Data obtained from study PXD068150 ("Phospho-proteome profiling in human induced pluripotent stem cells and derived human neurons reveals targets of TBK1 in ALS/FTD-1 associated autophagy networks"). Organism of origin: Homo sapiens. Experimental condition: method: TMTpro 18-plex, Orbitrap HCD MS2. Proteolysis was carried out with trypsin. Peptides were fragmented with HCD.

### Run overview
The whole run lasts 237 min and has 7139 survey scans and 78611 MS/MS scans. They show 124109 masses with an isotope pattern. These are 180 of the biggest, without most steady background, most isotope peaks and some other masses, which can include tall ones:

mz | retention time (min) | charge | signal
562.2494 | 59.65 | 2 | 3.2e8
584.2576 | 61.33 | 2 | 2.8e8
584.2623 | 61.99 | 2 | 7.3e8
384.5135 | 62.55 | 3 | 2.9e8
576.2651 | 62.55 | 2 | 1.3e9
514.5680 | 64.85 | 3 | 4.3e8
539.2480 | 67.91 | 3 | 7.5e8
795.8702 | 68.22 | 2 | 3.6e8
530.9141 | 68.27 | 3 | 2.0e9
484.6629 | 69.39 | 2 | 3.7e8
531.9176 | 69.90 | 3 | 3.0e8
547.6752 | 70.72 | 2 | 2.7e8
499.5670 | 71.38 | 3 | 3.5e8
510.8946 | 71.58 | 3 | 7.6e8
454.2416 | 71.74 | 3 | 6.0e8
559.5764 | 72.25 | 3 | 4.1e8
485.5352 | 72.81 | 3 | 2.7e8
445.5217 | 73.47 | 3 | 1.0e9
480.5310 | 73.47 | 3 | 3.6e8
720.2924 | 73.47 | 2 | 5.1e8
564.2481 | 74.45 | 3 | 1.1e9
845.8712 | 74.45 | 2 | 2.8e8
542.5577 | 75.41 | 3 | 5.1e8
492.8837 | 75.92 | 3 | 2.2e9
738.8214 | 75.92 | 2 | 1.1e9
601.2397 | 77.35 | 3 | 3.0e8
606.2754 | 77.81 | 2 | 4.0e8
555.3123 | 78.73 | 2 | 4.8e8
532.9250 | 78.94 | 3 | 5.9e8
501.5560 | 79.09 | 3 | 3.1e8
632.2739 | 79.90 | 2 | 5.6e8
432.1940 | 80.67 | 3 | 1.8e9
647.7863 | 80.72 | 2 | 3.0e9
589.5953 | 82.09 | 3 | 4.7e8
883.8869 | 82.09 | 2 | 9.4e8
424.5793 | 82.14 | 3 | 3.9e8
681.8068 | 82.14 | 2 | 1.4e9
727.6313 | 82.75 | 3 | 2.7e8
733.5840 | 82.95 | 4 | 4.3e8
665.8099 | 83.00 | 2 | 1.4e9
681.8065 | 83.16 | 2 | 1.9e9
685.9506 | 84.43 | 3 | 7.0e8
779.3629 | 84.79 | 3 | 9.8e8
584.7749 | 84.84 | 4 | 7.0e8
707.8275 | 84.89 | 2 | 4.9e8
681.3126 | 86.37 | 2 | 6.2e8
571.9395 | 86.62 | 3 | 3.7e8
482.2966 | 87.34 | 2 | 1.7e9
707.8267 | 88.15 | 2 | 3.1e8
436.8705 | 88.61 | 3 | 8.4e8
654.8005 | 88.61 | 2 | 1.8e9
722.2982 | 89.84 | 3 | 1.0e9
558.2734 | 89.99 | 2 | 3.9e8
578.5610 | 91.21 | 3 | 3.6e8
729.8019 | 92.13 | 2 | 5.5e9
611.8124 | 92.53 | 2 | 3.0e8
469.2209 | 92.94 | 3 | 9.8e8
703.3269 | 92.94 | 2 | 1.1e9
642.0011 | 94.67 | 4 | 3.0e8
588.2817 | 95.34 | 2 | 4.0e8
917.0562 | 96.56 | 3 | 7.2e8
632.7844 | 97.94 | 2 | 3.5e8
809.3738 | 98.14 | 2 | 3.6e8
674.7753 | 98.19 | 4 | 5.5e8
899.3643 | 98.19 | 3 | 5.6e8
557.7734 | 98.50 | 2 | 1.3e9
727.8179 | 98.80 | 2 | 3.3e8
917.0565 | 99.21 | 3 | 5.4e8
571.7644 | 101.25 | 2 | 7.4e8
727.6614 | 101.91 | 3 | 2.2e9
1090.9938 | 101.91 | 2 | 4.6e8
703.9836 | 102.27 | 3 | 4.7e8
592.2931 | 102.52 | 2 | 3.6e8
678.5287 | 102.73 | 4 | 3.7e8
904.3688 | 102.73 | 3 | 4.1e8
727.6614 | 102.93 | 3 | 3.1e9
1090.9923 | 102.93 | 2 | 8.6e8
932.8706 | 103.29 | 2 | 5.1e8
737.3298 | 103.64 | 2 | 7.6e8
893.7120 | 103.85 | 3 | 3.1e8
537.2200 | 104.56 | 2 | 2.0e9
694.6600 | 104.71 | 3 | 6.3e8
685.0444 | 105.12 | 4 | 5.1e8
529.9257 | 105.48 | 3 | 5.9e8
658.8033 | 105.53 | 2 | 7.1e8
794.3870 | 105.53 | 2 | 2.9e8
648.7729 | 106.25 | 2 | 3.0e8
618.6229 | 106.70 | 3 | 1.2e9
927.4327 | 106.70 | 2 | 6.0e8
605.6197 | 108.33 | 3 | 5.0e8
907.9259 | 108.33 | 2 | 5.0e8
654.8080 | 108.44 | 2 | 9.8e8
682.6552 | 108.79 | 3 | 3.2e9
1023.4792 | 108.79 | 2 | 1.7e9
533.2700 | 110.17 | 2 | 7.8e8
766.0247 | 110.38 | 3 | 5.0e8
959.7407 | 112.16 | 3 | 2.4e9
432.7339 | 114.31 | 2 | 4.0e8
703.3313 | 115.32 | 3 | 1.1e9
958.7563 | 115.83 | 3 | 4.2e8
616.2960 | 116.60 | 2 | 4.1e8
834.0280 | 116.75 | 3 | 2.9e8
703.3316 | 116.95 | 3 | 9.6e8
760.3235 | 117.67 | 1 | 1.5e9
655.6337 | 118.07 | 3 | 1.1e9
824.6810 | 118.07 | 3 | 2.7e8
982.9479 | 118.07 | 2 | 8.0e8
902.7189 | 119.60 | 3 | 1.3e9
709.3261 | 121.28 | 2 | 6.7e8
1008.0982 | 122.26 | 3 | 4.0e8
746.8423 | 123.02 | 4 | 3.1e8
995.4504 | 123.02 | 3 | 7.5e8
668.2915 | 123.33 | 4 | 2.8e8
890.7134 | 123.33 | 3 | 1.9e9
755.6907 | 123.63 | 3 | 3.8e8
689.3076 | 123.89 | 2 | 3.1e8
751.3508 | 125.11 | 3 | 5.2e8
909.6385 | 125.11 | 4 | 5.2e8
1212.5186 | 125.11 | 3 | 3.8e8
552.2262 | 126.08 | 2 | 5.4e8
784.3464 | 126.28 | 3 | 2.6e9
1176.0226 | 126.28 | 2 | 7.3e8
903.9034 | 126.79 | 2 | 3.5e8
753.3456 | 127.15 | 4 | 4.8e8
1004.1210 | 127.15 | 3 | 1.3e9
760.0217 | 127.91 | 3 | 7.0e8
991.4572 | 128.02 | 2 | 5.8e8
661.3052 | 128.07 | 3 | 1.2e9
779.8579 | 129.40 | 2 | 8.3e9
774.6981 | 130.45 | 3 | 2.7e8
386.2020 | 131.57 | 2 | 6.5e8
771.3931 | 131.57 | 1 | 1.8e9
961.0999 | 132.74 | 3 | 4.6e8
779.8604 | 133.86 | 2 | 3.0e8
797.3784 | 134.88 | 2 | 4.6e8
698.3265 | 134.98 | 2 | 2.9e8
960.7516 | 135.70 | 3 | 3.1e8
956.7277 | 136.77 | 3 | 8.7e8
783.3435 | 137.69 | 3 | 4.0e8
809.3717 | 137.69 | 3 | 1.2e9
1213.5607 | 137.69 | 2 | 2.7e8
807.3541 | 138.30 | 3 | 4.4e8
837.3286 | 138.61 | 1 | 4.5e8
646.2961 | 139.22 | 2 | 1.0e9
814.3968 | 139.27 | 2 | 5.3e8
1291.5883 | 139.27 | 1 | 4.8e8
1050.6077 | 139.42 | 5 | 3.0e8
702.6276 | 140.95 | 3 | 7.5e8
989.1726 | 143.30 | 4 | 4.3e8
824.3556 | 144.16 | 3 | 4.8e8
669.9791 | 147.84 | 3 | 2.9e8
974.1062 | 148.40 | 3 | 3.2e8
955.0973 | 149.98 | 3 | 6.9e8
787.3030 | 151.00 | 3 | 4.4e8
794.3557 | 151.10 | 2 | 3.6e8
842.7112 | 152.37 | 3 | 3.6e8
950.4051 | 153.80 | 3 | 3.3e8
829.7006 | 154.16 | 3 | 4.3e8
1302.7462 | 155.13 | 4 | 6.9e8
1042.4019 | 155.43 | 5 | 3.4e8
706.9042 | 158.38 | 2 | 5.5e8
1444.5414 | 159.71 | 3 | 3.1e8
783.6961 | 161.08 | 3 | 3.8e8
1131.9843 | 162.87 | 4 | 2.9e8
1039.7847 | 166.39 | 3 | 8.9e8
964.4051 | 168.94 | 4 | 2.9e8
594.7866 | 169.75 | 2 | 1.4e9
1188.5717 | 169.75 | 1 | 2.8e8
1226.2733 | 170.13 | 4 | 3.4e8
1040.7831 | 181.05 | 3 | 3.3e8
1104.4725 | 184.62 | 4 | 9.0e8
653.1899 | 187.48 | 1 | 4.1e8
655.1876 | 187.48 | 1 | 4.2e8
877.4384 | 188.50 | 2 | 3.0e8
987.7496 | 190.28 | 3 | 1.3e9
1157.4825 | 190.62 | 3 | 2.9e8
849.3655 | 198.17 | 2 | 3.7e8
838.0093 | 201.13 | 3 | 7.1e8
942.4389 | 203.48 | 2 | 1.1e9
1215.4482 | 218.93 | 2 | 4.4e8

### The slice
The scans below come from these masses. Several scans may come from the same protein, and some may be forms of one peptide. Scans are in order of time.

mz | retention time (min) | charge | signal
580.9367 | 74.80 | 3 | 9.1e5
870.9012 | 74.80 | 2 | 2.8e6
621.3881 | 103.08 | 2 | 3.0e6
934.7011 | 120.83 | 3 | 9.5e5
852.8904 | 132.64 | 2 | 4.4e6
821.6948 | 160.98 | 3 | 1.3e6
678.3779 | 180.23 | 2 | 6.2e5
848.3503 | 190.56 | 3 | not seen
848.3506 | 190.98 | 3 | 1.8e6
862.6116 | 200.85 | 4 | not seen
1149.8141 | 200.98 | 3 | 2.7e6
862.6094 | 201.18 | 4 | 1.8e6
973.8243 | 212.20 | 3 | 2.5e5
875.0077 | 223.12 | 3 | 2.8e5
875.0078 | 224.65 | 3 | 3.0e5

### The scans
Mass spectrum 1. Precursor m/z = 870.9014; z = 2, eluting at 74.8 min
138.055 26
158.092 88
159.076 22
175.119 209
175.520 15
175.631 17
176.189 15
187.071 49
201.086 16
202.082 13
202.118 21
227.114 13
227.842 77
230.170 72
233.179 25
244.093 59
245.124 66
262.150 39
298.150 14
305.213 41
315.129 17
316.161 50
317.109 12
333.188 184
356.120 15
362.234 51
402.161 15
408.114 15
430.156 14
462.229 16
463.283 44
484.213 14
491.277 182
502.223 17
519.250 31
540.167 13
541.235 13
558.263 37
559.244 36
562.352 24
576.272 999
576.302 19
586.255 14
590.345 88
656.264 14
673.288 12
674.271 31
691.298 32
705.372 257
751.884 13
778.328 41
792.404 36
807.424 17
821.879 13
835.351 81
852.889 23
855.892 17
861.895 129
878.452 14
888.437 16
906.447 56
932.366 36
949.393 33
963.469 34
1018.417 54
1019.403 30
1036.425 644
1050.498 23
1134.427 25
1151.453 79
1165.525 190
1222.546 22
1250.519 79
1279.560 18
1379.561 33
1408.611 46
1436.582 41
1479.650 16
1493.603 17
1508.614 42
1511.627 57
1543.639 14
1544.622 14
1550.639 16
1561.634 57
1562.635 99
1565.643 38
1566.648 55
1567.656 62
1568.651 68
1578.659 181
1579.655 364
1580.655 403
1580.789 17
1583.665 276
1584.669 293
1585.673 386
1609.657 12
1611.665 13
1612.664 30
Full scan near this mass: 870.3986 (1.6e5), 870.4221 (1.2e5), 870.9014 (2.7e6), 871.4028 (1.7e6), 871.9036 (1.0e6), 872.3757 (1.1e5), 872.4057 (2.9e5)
Proposed sequence: [+304.2071]-GEVDSNGSDGGEASR
Confidence: 99%
Protein: Lysine-specific demethylase 3B (KDM3B, Q7LBC6)
Fragment annotation: 175.12 (y1), 262.15 (y2), 333.19 (y3), 462.23 (y4), 519.25 (y5), 576.27 (y6), 691.30 (y7), 778.33 (y8), 835.35 (y9), 949.39 (y10), 1036.43 (y11), 1151.45 (y12), 1250.52 (y13), 1379.56 (y14), 362.23 (b1), 491.28 (b2), 590.35 (b3), 705.37 (b4), 792.40 (b5), 906.45 (b6), 963.47 (b7), 1050.50 (b8), 1165.53 (b9), 1222.55 (b10), 1279.56 (b11), 1408.61 (b12), 1479.65 (b13), 158.09 (y1-NH3), 245.12 (y2-NH3), 316.16 (y3-NH3), 502.22 (y5-NH3), 558.26 (y6-H2O), 559.24 (y6-NH3), 673.29 (y7-H2O), 674.27 (y7-NH3), 932.37 (y10-NH3), 1018.42 (y11-H2O), 1019.40 (y11-NH3), 1134.43 (y12-NH3), 888.44 (b6-H2O), 463.28 (a2), 562.35 (a3), 878.45 (a6), 861.90 (precursor-H2O^2+), 159.08 (internal AS), 187.07 (internal GE), 201.09 (internal EA), 202.08 (internal SN), 244.09 (internal GGE), 315.13 (internal GGEA), 317.11 (internal DSN), 305.21 (tag ion)

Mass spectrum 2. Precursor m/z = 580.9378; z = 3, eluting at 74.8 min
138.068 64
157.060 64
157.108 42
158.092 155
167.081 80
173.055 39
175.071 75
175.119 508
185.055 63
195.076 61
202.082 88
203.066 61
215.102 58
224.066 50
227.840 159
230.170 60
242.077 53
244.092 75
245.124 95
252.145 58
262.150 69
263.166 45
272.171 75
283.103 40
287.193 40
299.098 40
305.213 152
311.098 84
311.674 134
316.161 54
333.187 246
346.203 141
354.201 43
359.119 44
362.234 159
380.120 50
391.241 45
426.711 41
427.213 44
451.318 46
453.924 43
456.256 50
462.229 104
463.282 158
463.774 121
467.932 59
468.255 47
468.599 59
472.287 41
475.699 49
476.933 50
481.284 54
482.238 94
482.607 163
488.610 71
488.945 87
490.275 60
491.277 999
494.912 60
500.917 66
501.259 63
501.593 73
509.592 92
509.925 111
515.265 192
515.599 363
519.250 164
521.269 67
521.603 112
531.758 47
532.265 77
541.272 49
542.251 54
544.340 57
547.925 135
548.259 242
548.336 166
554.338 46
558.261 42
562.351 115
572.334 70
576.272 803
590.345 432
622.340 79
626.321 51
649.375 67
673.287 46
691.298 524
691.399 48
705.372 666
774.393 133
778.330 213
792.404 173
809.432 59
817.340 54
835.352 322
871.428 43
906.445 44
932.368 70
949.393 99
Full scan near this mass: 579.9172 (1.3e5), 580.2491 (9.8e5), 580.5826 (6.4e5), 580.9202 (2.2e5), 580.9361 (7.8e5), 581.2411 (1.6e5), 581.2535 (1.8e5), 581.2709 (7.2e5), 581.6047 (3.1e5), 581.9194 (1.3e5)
The same neutral mass as scan 1, in a different charge state and at about the same time. Shared peaks include scan 1's y3, y4, y5, y6, y7, y8, y9 and y10.
Proposed sequence: [+304.2071]-GEVDSNGSDGGEASR
Confidence: 99%
Protein: Lysine-specific demethylase 3B (KDM3B, Q7LBC6)
Fragment annotation: 175.12 (y1), 262.15 (y2), 333.19 (y3), 462.23 (y4), 519.25 (y5), 576.27 (y6), 691.30 (y7), 778.33 (y8), 835.35 (y9), 949.39 (y10), 362.23 (b1), 491.28 (b2), 590.35 (b3), 705.37 (b4), 792.40 (b5), 906.45 (b6), 157.11 (y1-H2O), 158.09 (y1-NH3), 245.12 (y2-NH3), 316.16 (y3-NH3), 558.26 (y6-H2O), 673.29 (y7-H2O), 817.34 (y9-H2O), 932.37 (y10-NH3), 572.33 (b3-H2O), 774.39 (b5-H2O), 463.28 (a2), 562.35 (a3), 173.06 (internal DG), 175.07 (internal DS-CO), 185.06 (internal DS-H2O), 202.08 (internal SN), 203.07 (internal DS), 215.10 (internal VD), 244.09 (internal GGE), 359.12 (internal DGGE), 305.21 (tag ion)

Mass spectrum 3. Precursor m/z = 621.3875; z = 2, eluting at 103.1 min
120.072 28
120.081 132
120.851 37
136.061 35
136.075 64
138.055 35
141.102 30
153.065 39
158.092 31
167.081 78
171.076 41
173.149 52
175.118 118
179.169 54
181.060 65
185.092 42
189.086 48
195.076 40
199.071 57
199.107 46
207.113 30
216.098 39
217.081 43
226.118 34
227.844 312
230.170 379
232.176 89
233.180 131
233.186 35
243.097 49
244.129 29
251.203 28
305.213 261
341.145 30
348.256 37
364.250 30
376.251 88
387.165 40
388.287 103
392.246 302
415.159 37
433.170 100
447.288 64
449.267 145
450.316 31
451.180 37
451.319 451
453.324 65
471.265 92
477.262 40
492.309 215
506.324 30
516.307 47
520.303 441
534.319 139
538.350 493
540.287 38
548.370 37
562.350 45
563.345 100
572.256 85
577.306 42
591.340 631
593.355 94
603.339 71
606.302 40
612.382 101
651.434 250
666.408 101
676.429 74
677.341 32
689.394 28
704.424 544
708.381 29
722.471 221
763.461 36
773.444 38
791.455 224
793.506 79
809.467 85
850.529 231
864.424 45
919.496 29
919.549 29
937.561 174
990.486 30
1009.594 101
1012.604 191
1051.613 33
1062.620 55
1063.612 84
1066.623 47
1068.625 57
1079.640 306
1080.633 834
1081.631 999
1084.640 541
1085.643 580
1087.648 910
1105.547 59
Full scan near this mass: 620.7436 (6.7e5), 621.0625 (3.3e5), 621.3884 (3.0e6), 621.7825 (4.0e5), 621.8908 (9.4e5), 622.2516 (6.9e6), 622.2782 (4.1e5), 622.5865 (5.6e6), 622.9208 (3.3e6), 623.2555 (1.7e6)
Proposed sequence: [+304.2071]-SGAALSK[+304.2071]
Confidence: 99%
Protein: Poly [ADP-ribose] polymerase 1 (PARP1, P09874)
Fragment annotation: 451.32 (y1), 538.35 (y2), 651.43 (y3), 722.47 (y4), 793.51 (y5), 850.53 (y6), 392.25 (b1), 449.27 (b2), 520.30 (b3), 591.34 (b4), 704.42 (b5), 791.46 (b6), 773.44 (b6-H2O), 364.25 (a1), 492.31 (a3), 563.35 (a4), 676.43 (a5), 763.46 (a6), 612.38 (precursor-H2O^2+), 305.21 (tag ion)

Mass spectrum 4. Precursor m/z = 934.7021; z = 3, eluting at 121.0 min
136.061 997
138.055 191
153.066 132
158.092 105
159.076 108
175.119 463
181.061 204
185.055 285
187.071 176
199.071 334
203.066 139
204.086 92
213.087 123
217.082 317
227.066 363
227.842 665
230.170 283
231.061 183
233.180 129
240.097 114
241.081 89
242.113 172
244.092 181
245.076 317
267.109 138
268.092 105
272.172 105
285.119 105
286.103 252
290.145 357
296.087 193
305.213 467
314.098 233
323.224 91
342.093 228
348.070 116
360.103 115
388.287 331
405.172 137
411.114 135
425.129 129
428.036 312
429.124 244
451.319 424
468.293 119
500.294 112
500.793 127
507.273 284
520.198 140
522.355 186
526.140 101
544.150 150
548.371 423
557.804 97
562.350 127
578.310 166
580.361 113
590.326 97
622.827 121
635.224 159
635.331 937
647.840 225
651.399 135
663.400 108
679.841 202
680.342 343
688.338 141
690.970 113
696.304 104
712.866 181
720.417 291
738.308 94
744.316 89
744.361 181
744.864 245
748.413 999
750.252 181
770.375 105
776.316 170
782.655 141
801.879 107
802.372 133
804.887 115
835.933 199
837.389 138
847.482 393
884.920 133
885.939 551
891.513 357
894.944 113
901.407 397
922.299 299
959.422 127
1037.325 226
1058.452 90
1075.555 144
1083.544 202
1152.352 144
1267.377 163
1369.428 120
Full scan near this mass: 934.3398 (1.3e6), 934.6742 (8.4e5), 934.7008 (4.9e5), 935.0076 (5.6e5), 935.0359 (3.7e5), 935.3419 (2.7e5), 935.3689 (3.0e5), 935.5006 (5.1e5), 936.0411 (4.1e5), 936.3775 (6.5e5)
Proposed sequence: [+304.2071]-SDAGLVGGGEDGDTDDDGDDDDDDR
Confidence: 99%
Protein: Receptor-type tyrosine-protein phosphatase zeta (PTPRZ1, P23471)
Fragment annotation: 175.12 (y1), 290.15 (y2), 405.17 (y3), 520.20 (y4), 635.22 (y5), 750.25 (y6), 922.30 (y8), 1037.33 (y9), 1152.35 (y10), 1267.38 (y11), 507.27 (b2), 578.31 (b3), 635.33 (b4), 748.41 (b5), 847.48 (b6), 158.09 (y1-NH3), 720.42 (a5), 244.09 (internal DAG), 305.21 (tag ion)

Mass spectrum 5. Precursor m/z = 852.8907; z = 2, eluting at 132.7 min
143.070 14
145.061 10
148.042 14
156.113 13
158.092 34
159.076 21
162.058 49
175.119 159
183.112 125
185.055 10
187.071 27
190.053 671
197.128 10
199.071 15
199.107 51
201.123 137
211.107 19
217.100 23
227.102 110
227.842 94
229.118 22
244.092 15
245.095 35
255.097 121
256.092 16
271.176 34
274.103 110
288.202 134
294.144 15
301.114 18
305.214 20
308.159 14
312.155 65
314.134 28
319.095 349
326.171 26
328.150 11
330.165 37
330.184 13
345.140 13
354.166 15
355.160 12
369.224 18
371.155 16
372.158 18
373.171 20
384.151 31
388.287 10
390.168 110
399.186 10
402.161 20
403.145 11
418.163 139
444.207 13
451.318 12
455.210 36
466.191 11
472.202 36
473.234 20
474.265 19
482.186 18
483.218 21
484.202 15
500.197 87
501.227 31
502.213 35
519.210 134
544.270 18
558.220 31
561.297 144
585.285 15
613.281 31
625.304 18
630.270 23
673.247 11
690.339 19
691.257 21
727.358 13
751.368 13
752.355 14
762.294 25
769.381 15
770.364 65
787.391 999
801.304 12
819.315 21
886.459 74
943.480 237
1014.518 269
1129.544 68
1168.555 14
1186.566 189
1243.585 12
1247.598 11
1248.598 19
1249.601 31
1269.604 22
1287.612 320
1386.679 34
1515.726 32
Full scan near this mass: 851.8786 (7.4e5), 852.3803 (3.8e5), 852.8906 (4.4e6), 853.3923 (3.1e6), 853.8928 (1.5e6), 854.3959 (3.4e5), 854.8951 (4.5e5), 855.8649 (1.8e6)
Proposed sequence: [+42.0106]-M[+15.9949]EVTGDAGVPESGEIR
Confidence: 99%
Protein: DNA fragmentation factor subunit alpha (DFFA, O00273)
Fragment annotation: 175.12 (y1), 288.20 (y2), 474.27 (y4), 561.30 (y5), 690.34 (y6), 787.39 (y7), 886.46 (y8), 943.48 (y9), 1014.52 (y10), 1129.54 (y11), 1186.57 (y12), 1287.61 (y13), 1386.68 (y14), 1515.73 (y15), 190.05 (b1), 319.10 (b2), 418.16 (b3), 519.21 (b4), 691.26 (b6), 762.29 (b7), 819.32 (b8), 158.09 (y1-NH3), 271.18 (y2-NH3), 544.27 (y5-NH3), 769.38 (y7-H2O), 770.36 (y7-NH3), 1168.56 (y12-H2O), 1269.60 (y13-H2O), 255.10 (b2-CH4SO), 354.17 (b3-CH4SO), 455.21 (b4-CH4SO), 558.22 (b5-H2O), 673.25 (b6-H2O), 801.30 (b8-H2O), 162.06 (a1), 390.17 (a3), 145.06 (internal SG), 159.08 (internal TG), 183.11 (internal VT-H2O), 187.07 (internal DA), 197.13 (internal VP), 199.11 (internal PE-CO), 201.12 (internal VT), 211.11 (internal EV-H2O), 227.10 (internal PE), 229.12 (internal EV), 244.09 (internal GDA), 256.09 (internal TGD-H2O), 274.10 (internal TGD), 301.11 (internal GDAG), 308.16 (internal VPE-H2O), 312.16 (internal EVT-H2O), 314.13 (internal PES), 326.17 (internal VPE), 330.17 (internal EVT), 345.14 (internal TGDA), 371.16 (internal PESG), 373.17 (internal VTGD), 403.15 (internal ESGE), 500.20 (internal PESGE), 613.28 (internal PESGEI)

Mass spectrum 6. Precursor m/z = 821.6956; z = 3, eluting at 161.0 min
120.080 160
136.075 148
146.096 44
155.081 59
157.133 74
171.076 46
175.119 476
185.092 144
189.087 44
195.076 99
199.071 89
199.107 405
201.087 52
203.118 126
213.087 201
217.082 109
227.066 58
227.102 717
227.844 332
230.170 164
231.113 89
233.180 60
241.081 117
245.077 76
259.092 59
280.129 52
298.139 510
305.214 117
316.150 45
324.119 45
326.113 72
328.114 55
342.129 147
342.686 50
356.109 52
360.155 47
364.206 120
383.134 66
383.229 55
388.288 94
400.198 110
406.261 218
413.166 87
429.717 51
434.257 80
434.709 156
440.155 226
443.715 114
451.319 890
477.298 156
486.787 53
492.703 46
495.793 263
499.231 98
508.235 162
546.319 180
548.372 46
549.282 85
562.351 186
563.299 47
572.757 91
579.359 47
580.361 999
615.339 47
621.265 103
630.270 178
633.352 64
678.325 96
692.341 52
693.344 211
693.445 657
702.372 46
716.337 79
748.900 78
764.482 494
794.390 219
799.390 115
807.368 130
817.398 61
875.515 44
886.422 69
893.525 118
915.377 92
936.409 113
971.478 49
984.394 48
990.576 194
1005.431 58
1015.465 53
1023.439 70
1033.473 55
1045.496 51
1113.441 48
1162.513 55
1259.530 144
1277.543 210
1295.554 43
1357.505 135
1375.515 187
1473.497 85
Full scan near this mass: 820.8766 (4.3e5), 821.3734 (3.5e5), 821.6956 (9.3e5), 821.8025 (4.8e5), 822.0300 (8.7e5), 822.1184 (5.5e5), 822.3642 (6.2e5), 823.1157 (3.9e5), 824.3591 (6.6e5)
Proposed sequence: [+304.2071]-TAS[+79.9663]SS[+79.9663]DSEEDPEALEK[+304.2071]
Confidence: 50%
Not ruled out: [+304.2071]-TASS[+79.9663]S[+79.9663]DSEEDPEALEK[+304.2071] (20%); [+304.2071]-TAS[+79.9663]SSDS[+79.9663]EEDPEALEK[+304.2071] (15%); [+304.2071]-TASS[+79.9663]SDS[+79.9663]EEDPEALEK[+304.2071] (5%)
Protein: Protein KRI1 homolog (KRI1, Q8N9T8)
Fragment annotation (first sequence): 451.32 (y1), 580.36 (y2), 693.45 (y3), 764.48 (y4), 893.53 (y5), 990.58 (y6), 495.79 (y6^2+), 406.26 (b1), 477.30 (b2), 1473.50 (b10), 562.35 (y2-H2O), 875.52 (y5-H2O), 486.79 (y6-H2O^2+), 546.32 (b3-H3PO4), 633.35 (b4-H3PO4), 915.38 (b6-H3PO4), 1375.52 (b10-H3PO4), 280.13 (internal PEA-H2O), 298.14 (internal PEA), 324.12 (internal EDP-H2O), 342.13 (internal EDP), 413.17 (internal DPEA), 305.21 (tag ion)

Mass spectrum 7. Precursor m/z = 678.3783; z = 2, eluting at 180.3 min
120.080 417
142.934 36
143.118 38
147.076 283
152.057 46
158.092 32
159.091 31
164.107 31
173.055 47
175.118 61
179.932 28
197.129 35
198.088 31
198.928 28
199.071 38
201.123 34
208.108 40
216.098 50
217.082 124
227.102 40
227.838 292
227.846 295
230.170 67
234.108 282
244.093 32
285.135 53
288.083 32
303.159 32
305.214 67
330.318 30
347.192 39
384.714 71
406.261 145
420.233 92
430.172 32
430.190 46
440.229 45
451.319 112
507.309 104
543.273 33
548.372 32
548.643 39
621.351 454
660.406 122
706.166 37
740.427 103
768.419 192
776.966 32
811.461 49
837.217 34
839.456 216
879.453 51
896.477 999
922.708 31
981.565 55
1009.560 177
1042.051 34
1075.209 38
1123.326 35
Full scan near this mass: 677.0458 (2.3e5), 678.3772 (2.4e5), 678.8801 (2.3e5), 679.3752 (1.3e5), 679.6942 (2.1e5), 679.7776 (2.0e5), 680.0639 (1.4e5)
Proposed sequence: [+304.2071]-TTNFAGILSQ
Confidence: 99%
Protein: Poly [ADP-ribose] polymerase 1 (PARP1, P09874)
Fragment annotation: 147.08 (y1), 234.11 (y2), 347.19 (y3), 406.26 (b1), 507.31 (b2), 621.35 (b3), 768.42 (b4), 839.46 (b5), 896.48 (b6), 1009.56 (b7), 216.10 (y2-H2O), 217.08 (y2-NH3), 879.45 (b6-NH3), 740.43 (a4), 811.46 (a5), 981.57 (a7), 201.12 (internal LS), 120.08 (immonium F), 305.21 (tag ion)

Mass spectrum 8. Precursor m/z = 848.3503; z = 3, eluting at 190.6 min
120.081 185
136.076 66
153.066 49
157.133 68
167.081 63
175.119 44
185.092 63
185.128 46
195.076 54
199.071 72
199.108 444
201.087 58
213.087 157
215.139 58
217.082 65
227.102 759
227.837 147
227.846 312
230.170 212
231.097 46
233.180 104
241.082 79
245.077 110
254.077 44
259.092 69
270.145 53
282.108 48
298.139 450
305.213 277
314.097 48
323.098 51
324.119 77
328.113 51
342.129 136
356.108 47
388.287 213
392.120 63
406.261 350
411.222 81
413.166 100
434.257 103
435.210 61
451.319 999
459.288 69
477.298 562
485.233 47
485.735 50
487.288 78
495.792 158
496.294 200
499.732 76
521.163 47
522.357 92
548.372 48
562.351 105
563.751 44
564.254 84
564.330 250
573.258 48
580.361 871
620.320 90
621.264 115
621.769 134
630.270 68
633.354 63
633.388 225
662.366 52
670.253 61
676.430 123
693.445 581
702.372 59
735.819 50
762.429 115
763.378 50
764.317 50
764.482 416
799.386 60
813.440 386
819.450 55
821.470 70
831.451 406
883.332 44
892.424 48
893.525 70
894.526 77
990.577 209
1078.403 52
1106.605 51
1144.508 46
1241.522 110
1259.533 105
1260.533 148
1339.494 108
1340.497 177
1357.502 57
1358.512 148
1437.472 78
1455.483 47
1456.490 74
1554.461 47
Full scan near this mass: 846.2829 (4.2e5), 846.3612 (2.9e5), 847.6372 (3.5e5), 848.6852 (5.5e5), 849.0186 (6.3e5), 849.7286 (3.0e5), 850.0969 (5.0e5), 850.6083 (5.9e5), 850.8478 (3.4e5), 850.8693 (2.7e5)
Proposed sequence: [+304.2071]-TASS[+79.9663]S[+79.9663]DS[+79.9663]EEDPEALEK[+304.2071]
Confidence: 95%
Protein: Protein KRI1 homolog (KRI1, Q8N9T8)
Fragment annotation: 451.32 (y1), 580.36 (y2), 693.45 (y3), 764.48 (y4), 893.53 (y5), 990.58 (y6), 495.79 (y6^2+), 406.26 (b1), 477.30 (b2), 564.33 (b3), 562.35 (y2-H2O), 459.29 (b2-H2O), 633.35 (b4-H3PO4), 1455.48 (b10-H3PO4), 298.14 (internal PEA), 324.12 (internal EDP-H2O), 342.13 (internal EDP), 411.22 (internal PEAL), 413.17 (internal DPEA), 305.21 (tag ion), 894.53 (y5 isotope), 1456.49 (b10-H3PO4 isotope)

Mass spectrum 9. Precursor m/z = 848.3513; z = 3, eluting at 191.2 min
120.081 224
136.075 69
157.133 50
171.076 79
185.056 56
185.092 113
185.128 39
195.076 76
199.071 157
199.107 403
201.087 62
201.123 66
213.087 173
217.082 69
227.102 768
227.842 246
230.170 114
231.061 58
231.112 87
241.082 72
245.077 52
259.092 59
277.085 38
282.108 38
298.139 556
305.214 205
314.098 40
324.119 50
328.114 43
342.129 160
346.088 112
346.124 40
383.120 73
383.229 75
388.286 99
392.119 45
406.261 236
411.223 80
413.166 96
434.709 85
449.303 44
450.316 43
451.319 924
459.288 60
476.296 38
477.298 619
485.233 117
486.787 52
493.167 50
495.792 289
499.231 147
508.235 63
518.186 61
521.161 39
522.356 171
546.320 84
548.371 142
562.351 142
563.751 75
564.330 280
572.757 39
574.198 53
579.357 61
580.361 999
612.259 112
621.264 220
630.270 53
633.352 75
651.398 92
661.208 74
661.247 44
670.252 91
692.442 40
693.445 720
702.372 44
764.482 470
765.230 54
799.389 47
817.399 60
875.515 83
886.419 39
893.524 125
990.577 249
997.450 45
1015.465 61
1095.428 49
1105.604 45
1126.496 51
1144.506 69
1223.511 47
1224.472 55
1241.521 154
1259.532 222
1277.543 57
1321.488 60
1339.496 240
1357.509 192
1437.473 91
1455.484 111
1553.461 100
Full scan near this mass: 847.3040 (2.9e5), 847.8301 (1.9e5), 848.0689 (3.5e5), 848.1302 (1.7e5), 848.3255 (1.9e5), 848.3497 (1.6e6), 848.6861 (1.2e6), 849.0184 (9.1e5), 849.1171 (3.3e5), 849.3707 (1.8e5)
The same precursor as scan 8. Shared peaks include scan 8's b3, y1, y2, y3, y4, y5, y6 and y6^2+.
Proposed sequence: [+304.2071]-TASS[+79.9663]S[+79.9663]DS[+79.9663]EEDPEALEK[+304.2071]
Confidence: 95%
Protein: Protein KRI1 homolog (KRI1, Q8N9T8)
Fragment annotation: 451.32 (y1), 580.36 (y2), 693.45 (y3), 764.48 (y4), 893.52 (y5), 990.58 (y6), 495.79 (y6^2+), 1105.60 (y7), 406.26 (b1), 477.30 (b2), 564.33 (b3), 1553.46 (b10), 562.35 (y2-H2O), 875.52 (y5-H2O), 486.79 (y6-H2O^2+), 459.29 (b2-H2O), 546.32 (b3-H2O), 633.35 (b4-H3PO4), 1455.48 (b10-H3PO4), 449.30 (a2), 157.13 (internal AL-CO), 185.09 (internal DP-CO), 185.13 (internal AL), 199.11 (internal PE-CO), 201.09 (internal EA), 213.09 (internal DP), 217.08 (internal ED-CO), 227.10 (internal PE), 241.08 (internal EE-H2O), 245.08 (internal ED), 259.09 (internal EE), 298.14 (internal PEA), 324.12 (internal EDP-H2O), 342.13 (internal EDP), 411.22 (internal PEAL), 413.17 (internal DPEA), 305.21 (tag ion)

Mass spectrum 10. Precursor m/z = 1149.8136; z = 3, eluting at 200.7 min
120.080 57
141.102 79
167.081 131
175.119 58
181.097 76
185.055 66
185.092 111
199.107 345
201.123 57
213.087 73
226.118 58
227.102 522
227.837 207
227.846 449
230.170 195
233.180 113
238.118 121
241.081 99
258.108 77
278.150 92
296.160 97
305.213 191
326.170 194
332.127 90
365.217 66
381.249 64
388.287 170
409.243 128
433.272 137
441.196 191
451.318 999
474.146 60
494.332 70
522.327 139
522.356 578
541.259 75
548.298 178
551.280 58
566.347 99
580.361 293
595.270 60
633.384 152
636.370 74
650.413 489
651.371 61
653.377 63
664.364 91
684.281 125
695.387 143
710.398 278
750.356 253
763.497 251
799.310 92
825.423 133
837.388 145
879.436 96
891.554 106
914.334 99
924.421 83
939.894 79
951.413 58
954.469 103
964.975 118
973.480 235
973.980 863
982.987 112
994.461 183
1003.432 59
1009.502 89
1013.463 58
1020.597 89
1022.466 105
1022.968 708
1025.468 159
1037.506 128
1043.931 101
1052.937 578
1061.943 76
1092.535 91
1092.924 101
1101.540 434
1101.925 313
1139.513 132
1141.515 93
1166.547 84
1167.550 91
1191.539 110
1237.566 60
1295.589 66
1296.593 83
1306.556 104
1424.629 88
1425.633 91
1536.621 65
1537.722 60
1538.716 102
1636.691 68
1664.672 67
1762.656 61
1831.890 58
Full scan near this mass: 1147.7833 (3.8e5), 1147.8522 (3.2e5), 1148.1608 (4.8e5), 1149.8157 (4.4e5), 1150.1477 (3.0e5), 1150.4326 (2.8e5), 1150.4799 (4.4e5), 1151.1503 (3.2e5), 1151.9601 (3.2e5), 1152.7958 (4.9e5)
Proposed sequence: [+304.2071]-QDSDSSTNS[+79.9663]DLS[+79.9663]DLS[+79.9663]DSEEQLQAK[+304.2071]
Confidence: 45%
Not ruled out: [+304.2071]-QDSDSSTNS[+79.9663]DLSDLS[+79.9663]DS[+79.9663]EEQLQAK[+304.2071] (20%); [+304.2071]-QDSDSSTNS[+79.9663]DLS[+79.9663]DLSDS[+79.9663]EEQLQAK[+304.2071] (15%); [+304.2071]-QDSDSSTNSDLS[+79.9663]DLS[+79.9663]DS[+79.9663]EEQLQAK[+304.2071] (10%)
Protein: Lysine-specific demethylase 3B (KDM3B, Q7LBC6)
Fragment annotation (first sequence): 451.32 (y1), 522.36 (y2), 650.41 (y3), 763.50 (y4), 891.55 (y5), 1020.60 (y6), 433.27 (b1), 548.30 (b2), 750.36 (b4), 837.39 (b5), 924.42 (b6), 1025.47 (b7), 1139.51 (b8), 633.38 (y3-NH3), 1022.47 (y15-H3PO4^2+), 305.21 (tag ion)

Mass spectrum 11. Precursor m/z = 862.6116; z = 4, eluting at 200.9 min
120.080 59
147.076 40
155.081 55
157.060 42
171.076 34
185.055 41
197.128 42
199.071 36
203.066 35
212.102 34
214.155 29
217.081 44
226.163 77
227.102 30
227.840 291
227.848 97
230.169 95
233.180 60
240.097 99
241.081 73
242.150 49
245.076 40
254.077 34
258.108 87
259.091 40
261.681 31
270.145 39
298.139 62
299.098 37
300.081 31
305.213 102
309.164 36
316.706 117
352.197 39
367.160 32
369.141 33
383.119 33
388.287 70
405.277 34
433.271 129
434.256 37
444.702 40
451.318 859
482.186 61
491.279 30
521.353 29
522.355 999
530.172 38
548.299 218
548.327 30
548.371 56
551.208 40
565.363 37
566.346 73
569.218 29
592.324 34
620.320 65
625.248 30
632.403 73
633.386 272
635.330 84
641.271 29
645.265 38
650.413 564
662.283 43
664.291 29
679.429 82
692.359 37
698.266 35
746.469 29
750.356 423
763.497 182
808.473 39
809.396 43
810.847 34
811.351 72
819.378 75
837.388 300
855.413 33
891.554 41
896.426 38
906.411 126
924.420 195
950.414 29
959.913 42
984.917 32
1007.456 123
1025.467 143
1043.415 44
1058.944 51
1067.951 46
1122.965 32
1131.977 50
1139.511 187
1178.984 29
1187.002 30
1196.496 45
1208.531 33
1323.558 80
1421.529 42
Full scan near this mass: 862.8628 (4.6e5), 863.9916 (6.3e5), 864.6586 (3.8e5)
Proposed sequence: [+304.2071]-QDSDSSTNS[+79.9663]DLS[+79.9663]DLS[+79.9663]DSEEQLQAK[+304.2071]
Confidence: 40%
Not ruled out: [+304.2071]-QDSDSSTNS[+79.9663]DLS[+79.9663]DLSDS[+79.9663]EEQLQAK[+304.2071] (30%); [+304.2071]-QDSDSSTNS[+79.9663]DLSDLS[+79.9663]DS[+79.9663]EEQLQAK[+304.2071] (25%)
Protein: Lysine-specific demethylase 3B (KDM3B, Q7LBC6)
Fragment annotation (first sequence): 451.32 (y1), 226.16 (y1^2+), 522.36 (y2), 261.68 (y2^2+), 650.41 (y3), 763.50 (y4), 891.55 (y5), 433.27 (b1), 548.30 (b2), 635.33 (b3), 750.36 (b4), 837.39 (b5), 924.42 (b6), 1025.47 (b7), 1139.51 (b8), 1421.53 (b10), 632.40 (y3-H2O), 633.39 (y3-NH3), 746.47 (y4-NH3), 819.38 (b5-H2O), 906.41 (b6-H2O), 1007.46 (b7-H2O), 1208.53 (b9-H3PO4), 1323.56 (b10-H3PO4), 405.28 (a1), 809.40 (a5), 896.43 (a6), 185.06 (internal DS-H2O), 199.07 (internal SE-H2O), 203.07 (internal DS), 214.16 (internal QL-CO), 217.08 (internal SE), 240.10 (internal EQ-H2O), 241.08 (internal EE-H2O), 242.15 (internal QL), 258.11 (internal EQ), 259.09 (internal EE), 305.21 (tag ion)

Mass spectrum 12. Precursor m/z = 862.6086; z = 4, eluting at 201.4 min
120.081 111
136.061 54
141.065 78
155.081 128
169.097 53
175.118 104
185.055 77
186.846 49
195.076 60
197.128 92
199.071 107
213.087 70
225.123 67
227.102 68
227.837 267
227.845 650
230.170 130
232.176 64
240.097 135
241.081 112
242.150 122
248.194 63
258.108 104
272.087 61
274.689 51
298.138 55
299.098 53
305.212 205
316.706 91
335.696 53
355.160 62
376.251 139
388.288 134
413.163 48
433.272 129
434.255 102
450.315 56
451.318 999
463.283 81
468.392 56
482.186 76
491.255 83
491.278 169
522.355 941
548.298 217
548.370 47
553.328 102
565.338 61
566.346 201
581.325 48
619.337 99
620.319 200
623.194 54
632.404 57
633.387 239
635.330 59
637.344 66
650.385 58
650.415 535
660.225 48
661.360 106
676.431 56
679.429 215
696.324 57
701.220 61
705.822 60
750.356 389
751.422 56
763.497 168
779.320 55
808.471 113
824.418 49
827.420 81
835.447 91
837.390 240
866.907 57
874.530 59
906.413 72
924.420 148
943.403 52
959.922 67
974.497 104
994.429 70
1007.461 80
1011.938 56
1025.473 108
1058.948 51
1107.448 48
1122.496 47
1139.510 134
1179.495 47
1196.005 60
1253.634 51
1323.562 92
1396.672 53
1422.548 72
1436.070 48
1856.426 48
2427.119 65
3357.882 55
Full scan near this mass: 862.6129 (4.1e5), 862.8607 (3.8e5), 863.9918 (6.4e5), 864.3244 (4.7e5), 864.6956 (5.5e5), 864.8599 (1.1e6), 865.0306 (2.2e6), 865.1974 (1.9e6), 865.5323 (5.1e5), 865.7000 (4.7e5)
Proposed sequence: [+304.2071]-QDSDSSTNS[+79.9663]DLS[+79.9663]DLS[+79.9663]DSEEQLQAK[+304.2071]
Confidence: 35%
Not ruled out: [+304.2071]-QDSDSSTNSDLS[+79.9663]DLS[+79.9663]DS[+79.9663]EEQLQAK[+304.2071] (20%); [+304.2071]-QDSDSSTNS[+79.9663]DLS[+79.9663]DLSDS[+79.9663]EEQLQAK[+304.2071] (20%); [+304.2071]-QDSDSSTNS[+79.9663]DLSDLS[+79.9663]DS[+79.9663]EEQLQAK[+304.2071] (15%)
Protein: Lysine-specific demethylase 3B (KDM3B, Q7LBC6)
Fragment annotation (first sequence): 451.32 (y1), 522.36 (y2), 650.42 (y3), 763.50 (y4), 433.27 (b1), 548.30 (b2), 635.33 (b3), 750.36 (b4), 837.39 (b5), 924.42 (b6), 1025.47 (b7), 1139.51 (b8), 632.40 (y3-H2O), 633.39 (y3-NH3), 874.53 (y5-NH3), 906.41 (b6-H2O), 1007.46 (b7-H2O), 1323.56 (b10-H3PO4), 305.21 (tag ion)

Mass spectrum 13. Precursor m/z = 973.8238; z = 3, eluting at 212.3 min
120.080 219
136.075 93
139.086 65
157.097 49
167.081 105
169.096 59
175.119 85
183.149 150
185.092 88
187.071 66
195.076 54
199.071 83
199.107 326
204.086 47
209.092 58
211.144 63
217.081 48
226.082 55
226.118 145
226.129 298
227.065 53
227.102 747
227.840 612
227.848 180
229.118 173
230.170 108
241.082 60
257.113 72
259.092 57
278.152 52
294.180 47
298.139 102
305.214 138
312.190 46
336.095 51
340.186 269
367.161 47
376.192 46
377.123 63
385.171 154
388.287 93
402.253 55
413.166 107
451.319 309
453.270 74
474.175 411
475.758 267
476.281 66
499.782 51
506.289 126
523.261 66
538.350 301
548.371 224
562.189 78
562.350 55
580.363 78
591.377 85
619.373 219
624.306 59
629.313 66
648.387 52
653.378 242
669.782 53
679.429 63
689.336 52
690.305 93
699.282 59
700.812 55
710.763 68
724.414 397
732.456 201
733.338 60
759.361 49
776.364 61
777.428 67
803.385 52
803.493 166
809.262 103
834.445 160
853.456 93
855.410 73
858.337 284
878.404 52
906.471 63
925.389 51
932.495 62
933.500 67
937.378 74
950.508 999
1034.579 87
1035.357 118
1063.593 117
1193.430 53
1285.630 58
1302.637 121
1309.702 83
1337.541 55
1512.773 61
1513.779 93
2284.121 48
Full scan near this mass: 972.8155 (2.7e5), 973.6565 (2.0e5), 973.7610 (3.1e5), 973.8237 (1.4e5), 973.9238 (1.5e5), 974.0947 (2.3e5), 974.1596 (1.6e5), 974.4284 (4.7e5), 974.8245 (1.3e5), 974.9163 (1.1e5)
Proposed sequence: [+304.2071]-NSILASSGFGAPLPSS[+79.9663]SQPLTFGSGR
Confidence: 35%
Not ruled out: [+304.2071]-NSILASSGFGAPLPSSS[+79.9663]QPLTFGSGR (30%); [+304.2071]-NSILASSGFGAPLPS[+79.9663]SSQPLTFGSGR (20%)
Protein: Lysine-specific demethylase 3B (KDM3B, Q7LBC6)
Fragment annotation (first sequence): 175.12 (y1), 376.19 (y4), 523.26 (y5), 624.31 (y6), 834.45 (y8), 700.81 (y13^2+), 506.29 (b2), 619.37 (b3), 732.46 (b4), 803.49 (b5), 1034.58 (b8), 1309.70 (b11), 1302.64 (y13-H3PO4), 1512.77 (y15-H3PO4), 591.38 (a3), 120.08 (immonium F), 305.21 (tag ion), 1513.78 (y15-H3PO4 isotope)

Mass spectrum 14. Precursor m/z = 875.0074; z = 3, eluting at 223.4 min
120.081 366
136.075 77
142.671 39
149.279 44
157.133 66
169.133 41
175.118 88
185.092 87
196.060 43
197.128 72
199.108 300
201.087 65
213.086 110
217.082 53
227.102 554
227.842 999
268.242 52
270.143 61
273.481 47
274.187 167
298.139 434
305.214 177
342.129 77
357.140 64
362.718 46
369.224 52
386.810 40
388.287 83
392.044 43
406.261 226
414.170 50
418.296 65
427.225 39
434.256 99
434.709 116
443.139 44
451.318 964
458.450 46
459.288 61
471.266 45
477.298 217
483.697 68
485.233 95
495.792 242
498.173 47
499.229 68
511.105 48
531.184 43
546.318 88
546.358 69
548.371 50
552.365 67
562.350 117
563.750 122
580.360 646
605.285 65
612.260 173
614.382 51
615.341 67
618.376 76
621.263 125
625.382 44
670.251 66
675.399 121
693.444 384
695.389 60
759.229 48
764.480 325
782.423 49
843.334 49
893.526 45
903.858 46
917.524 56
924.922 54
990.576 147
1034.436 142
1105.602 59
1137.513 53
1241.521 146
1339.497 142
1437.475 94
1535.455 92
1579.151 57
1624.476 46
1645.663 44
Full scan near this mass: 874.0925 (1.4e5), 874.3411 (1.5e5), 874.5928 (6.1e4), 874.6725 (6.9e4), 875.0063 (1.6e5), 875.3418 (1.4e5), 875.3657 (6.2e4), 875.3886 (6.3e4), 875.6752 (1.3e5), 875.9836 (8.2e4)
Against scan 9, the neutral mass is about 79.97 Da heavier. The peaks in common include scan 9's y1, y2, y3, y4, y5, y6, y6^2+ and y7.
Proposed sequence: [+304.2071]-TAS[+79.9663]S[+79.9663]S[+79.9663]DS[+79.9663]EEDPEALEK[+304.2071]
Confidence: 98%
Protein: Protein KRI1 homolog (KRI1, Q8N9T8)
Fragment annotation: 451.32 (y1), 580.36 (y2), 693.44 (y3), 764.48 (y4), 893.53 (y5), 990.58 (y6), 495.79 (y6^2+), 1105.60 (y7), 406.26 (b1), 477.30 (b2), 562.35 (y2-H2O), 459.29 (b2-H2O), 546.32 (b3-H3PO4), 1535.46 (b10-H3PO4), 298.14 (internal PEA), 342.13 (internal EDP), 305.21 (tag ion)

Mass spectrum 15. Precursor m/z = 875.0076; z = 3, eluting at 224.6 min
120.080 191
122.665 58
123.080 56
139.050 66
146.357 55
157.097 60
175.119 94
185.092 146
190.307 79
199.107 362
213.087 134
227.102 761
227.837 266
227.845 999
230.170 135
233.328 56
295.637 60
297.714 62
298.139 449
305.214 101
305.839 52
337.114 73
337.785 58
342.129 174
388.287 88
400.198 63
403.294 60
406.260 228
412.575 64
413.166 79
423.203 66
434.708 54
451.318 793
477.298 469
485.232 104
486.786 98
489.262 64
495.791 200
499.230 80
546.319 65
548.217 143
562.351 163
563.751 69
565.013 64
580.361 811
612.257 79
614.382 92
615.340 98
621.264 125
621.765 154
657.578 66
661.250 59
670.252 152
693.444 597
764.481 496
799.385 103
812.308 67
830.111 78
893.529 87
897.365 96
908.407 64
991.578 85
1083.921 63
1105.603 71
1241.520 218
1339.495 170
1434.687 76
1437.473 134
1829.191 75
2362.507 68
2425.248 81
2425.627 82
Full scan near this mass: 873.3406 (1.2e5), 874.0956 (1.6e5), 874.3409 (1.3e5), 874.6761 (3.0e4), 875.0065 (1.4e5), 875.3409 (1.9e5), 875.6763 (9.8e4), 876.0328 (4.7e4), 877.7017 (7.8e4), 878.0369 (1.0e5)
Same precursor as scan 14. Recurring here: scan 14's b2, y1, y2, y3, y4, y5, y6^2+ and y7.
Proposed sequence: [+304.2071]-TAS[+79.9663]S[+79.9663]S[+79.9663]DS[+79.9663]EEDPEALEK[+304.2071]
Confidence: 95%
Protein: Protein KRI1 homolog (KRI1, Q8N9T8)
Fragment annotation: 451.32 (y1), 580.36 (y2), 693.44 (y3), 764.48 (y4), 893.53 (y5), 495.79 (y6^2+), 1105.60 (y7), 406.26 (b1), 477.30 (b2), 562.35 (y2-H2O), 486.79 (y6-H2O^2+), 546.32 (b3-H3PO4), 298.14 (internal PEA), 342.13 (internal EDP), 413.17 (internal DPEA), 305.21 (tag ion)

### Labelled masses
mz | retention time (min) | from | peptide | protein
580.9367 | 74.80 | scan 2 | [+304.2071]-GEVDSNGSDGGEASR | KDM3B
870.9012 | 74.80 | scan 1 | [+304.2071]-GEVDSNGSDGGEASR | KDM3B
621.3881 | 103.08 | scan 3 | [+304.2071]-SGAALSK[+304.2071] | PARP1
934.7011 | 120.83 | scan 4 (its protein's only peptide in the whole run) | [+304.2071]-SDAGLVGGGEDGDTDDDGDDDDDDR | PTPRZ1 (rests on one peptide)
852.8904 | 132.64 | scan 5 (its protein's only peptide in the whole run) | [+42.0106]-M[+15.9949]EVTGDAGVPESGEIR | DFFA (rests on one peptide)
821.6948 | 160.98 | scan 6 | [+304.2071]-TAS[+79.9663]SS[+79.9663]DSEEDPEALEK[+304.2071] (site uncertain) | KRI1
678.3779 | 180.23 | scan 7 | [+304.2071]-TTNFAGILSQ | PARP1
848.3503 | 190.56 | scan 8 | [+304.2071]-TASS[+79.9663]S[+79.9663]DS[+79.9663]EEDPEALEK[+304.2071] | KRI1
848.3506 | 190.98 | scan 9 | [+304.2071]-TASS[+79.9663]S[+79.9663]DS[+79.9663]EEDPEALEK[+304.2071] | KRI1
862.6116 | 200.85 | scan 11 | [+304.2071]-QDSDSSTNS[+79.9663]DLS[+79.9663]DLS[+79.9663]DSEEQLQAK[+304.2071] (site uncertain) | KDM3B
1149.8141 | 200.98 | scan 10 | [+304.2071]-QDSDSSTNS[+79.9663]DLS[+79.9663]DLS[+79.9663]DSEEQLQAK[+304.2071] (site uncertain) | KDM3B
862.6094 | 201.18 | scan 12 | [+304.2071]-QDSDSSTNS[+79.9663]DLS[+79.9663]DLS[+79.9663]DSEEQLQAK[+304.2071] (site uncertain) | KDM3B
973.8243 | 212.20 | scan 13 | [+304.2071]-NSILASSGFGAPLPSS[+79.9663]SQPLTFGSGR (site uncertain) | KDM3B
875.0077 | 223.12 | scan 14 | [+304.2071]-TAS[+79.9663]S[+79.9663]S[+79.9663]DS[+79.9663]EEDPEALEK[+304.2071] | KRI1
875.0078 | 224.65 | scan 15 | [+304.2071]-TAS[+79.9663]S[+79.9663]S[+79.9663]DS[+79.9663]EEDPEALEK[+304.2071] | KRI1

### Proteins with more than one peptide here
- Scans 1, 2, 10, 11, 12 and 13: 3 peptides of Lysine-specific demethylase 3B (KDM3B, Q7LBC6). These scans cover residues 307-321, 464-489 and 808-831 of its 1761 residues.
- Scans 3 and 7: 2 peptides of Poly [ADP-ribose] polymerase 1 (PARP1, P09874). These scans cover residues 499-505 and 866-875 of its 1014 residues.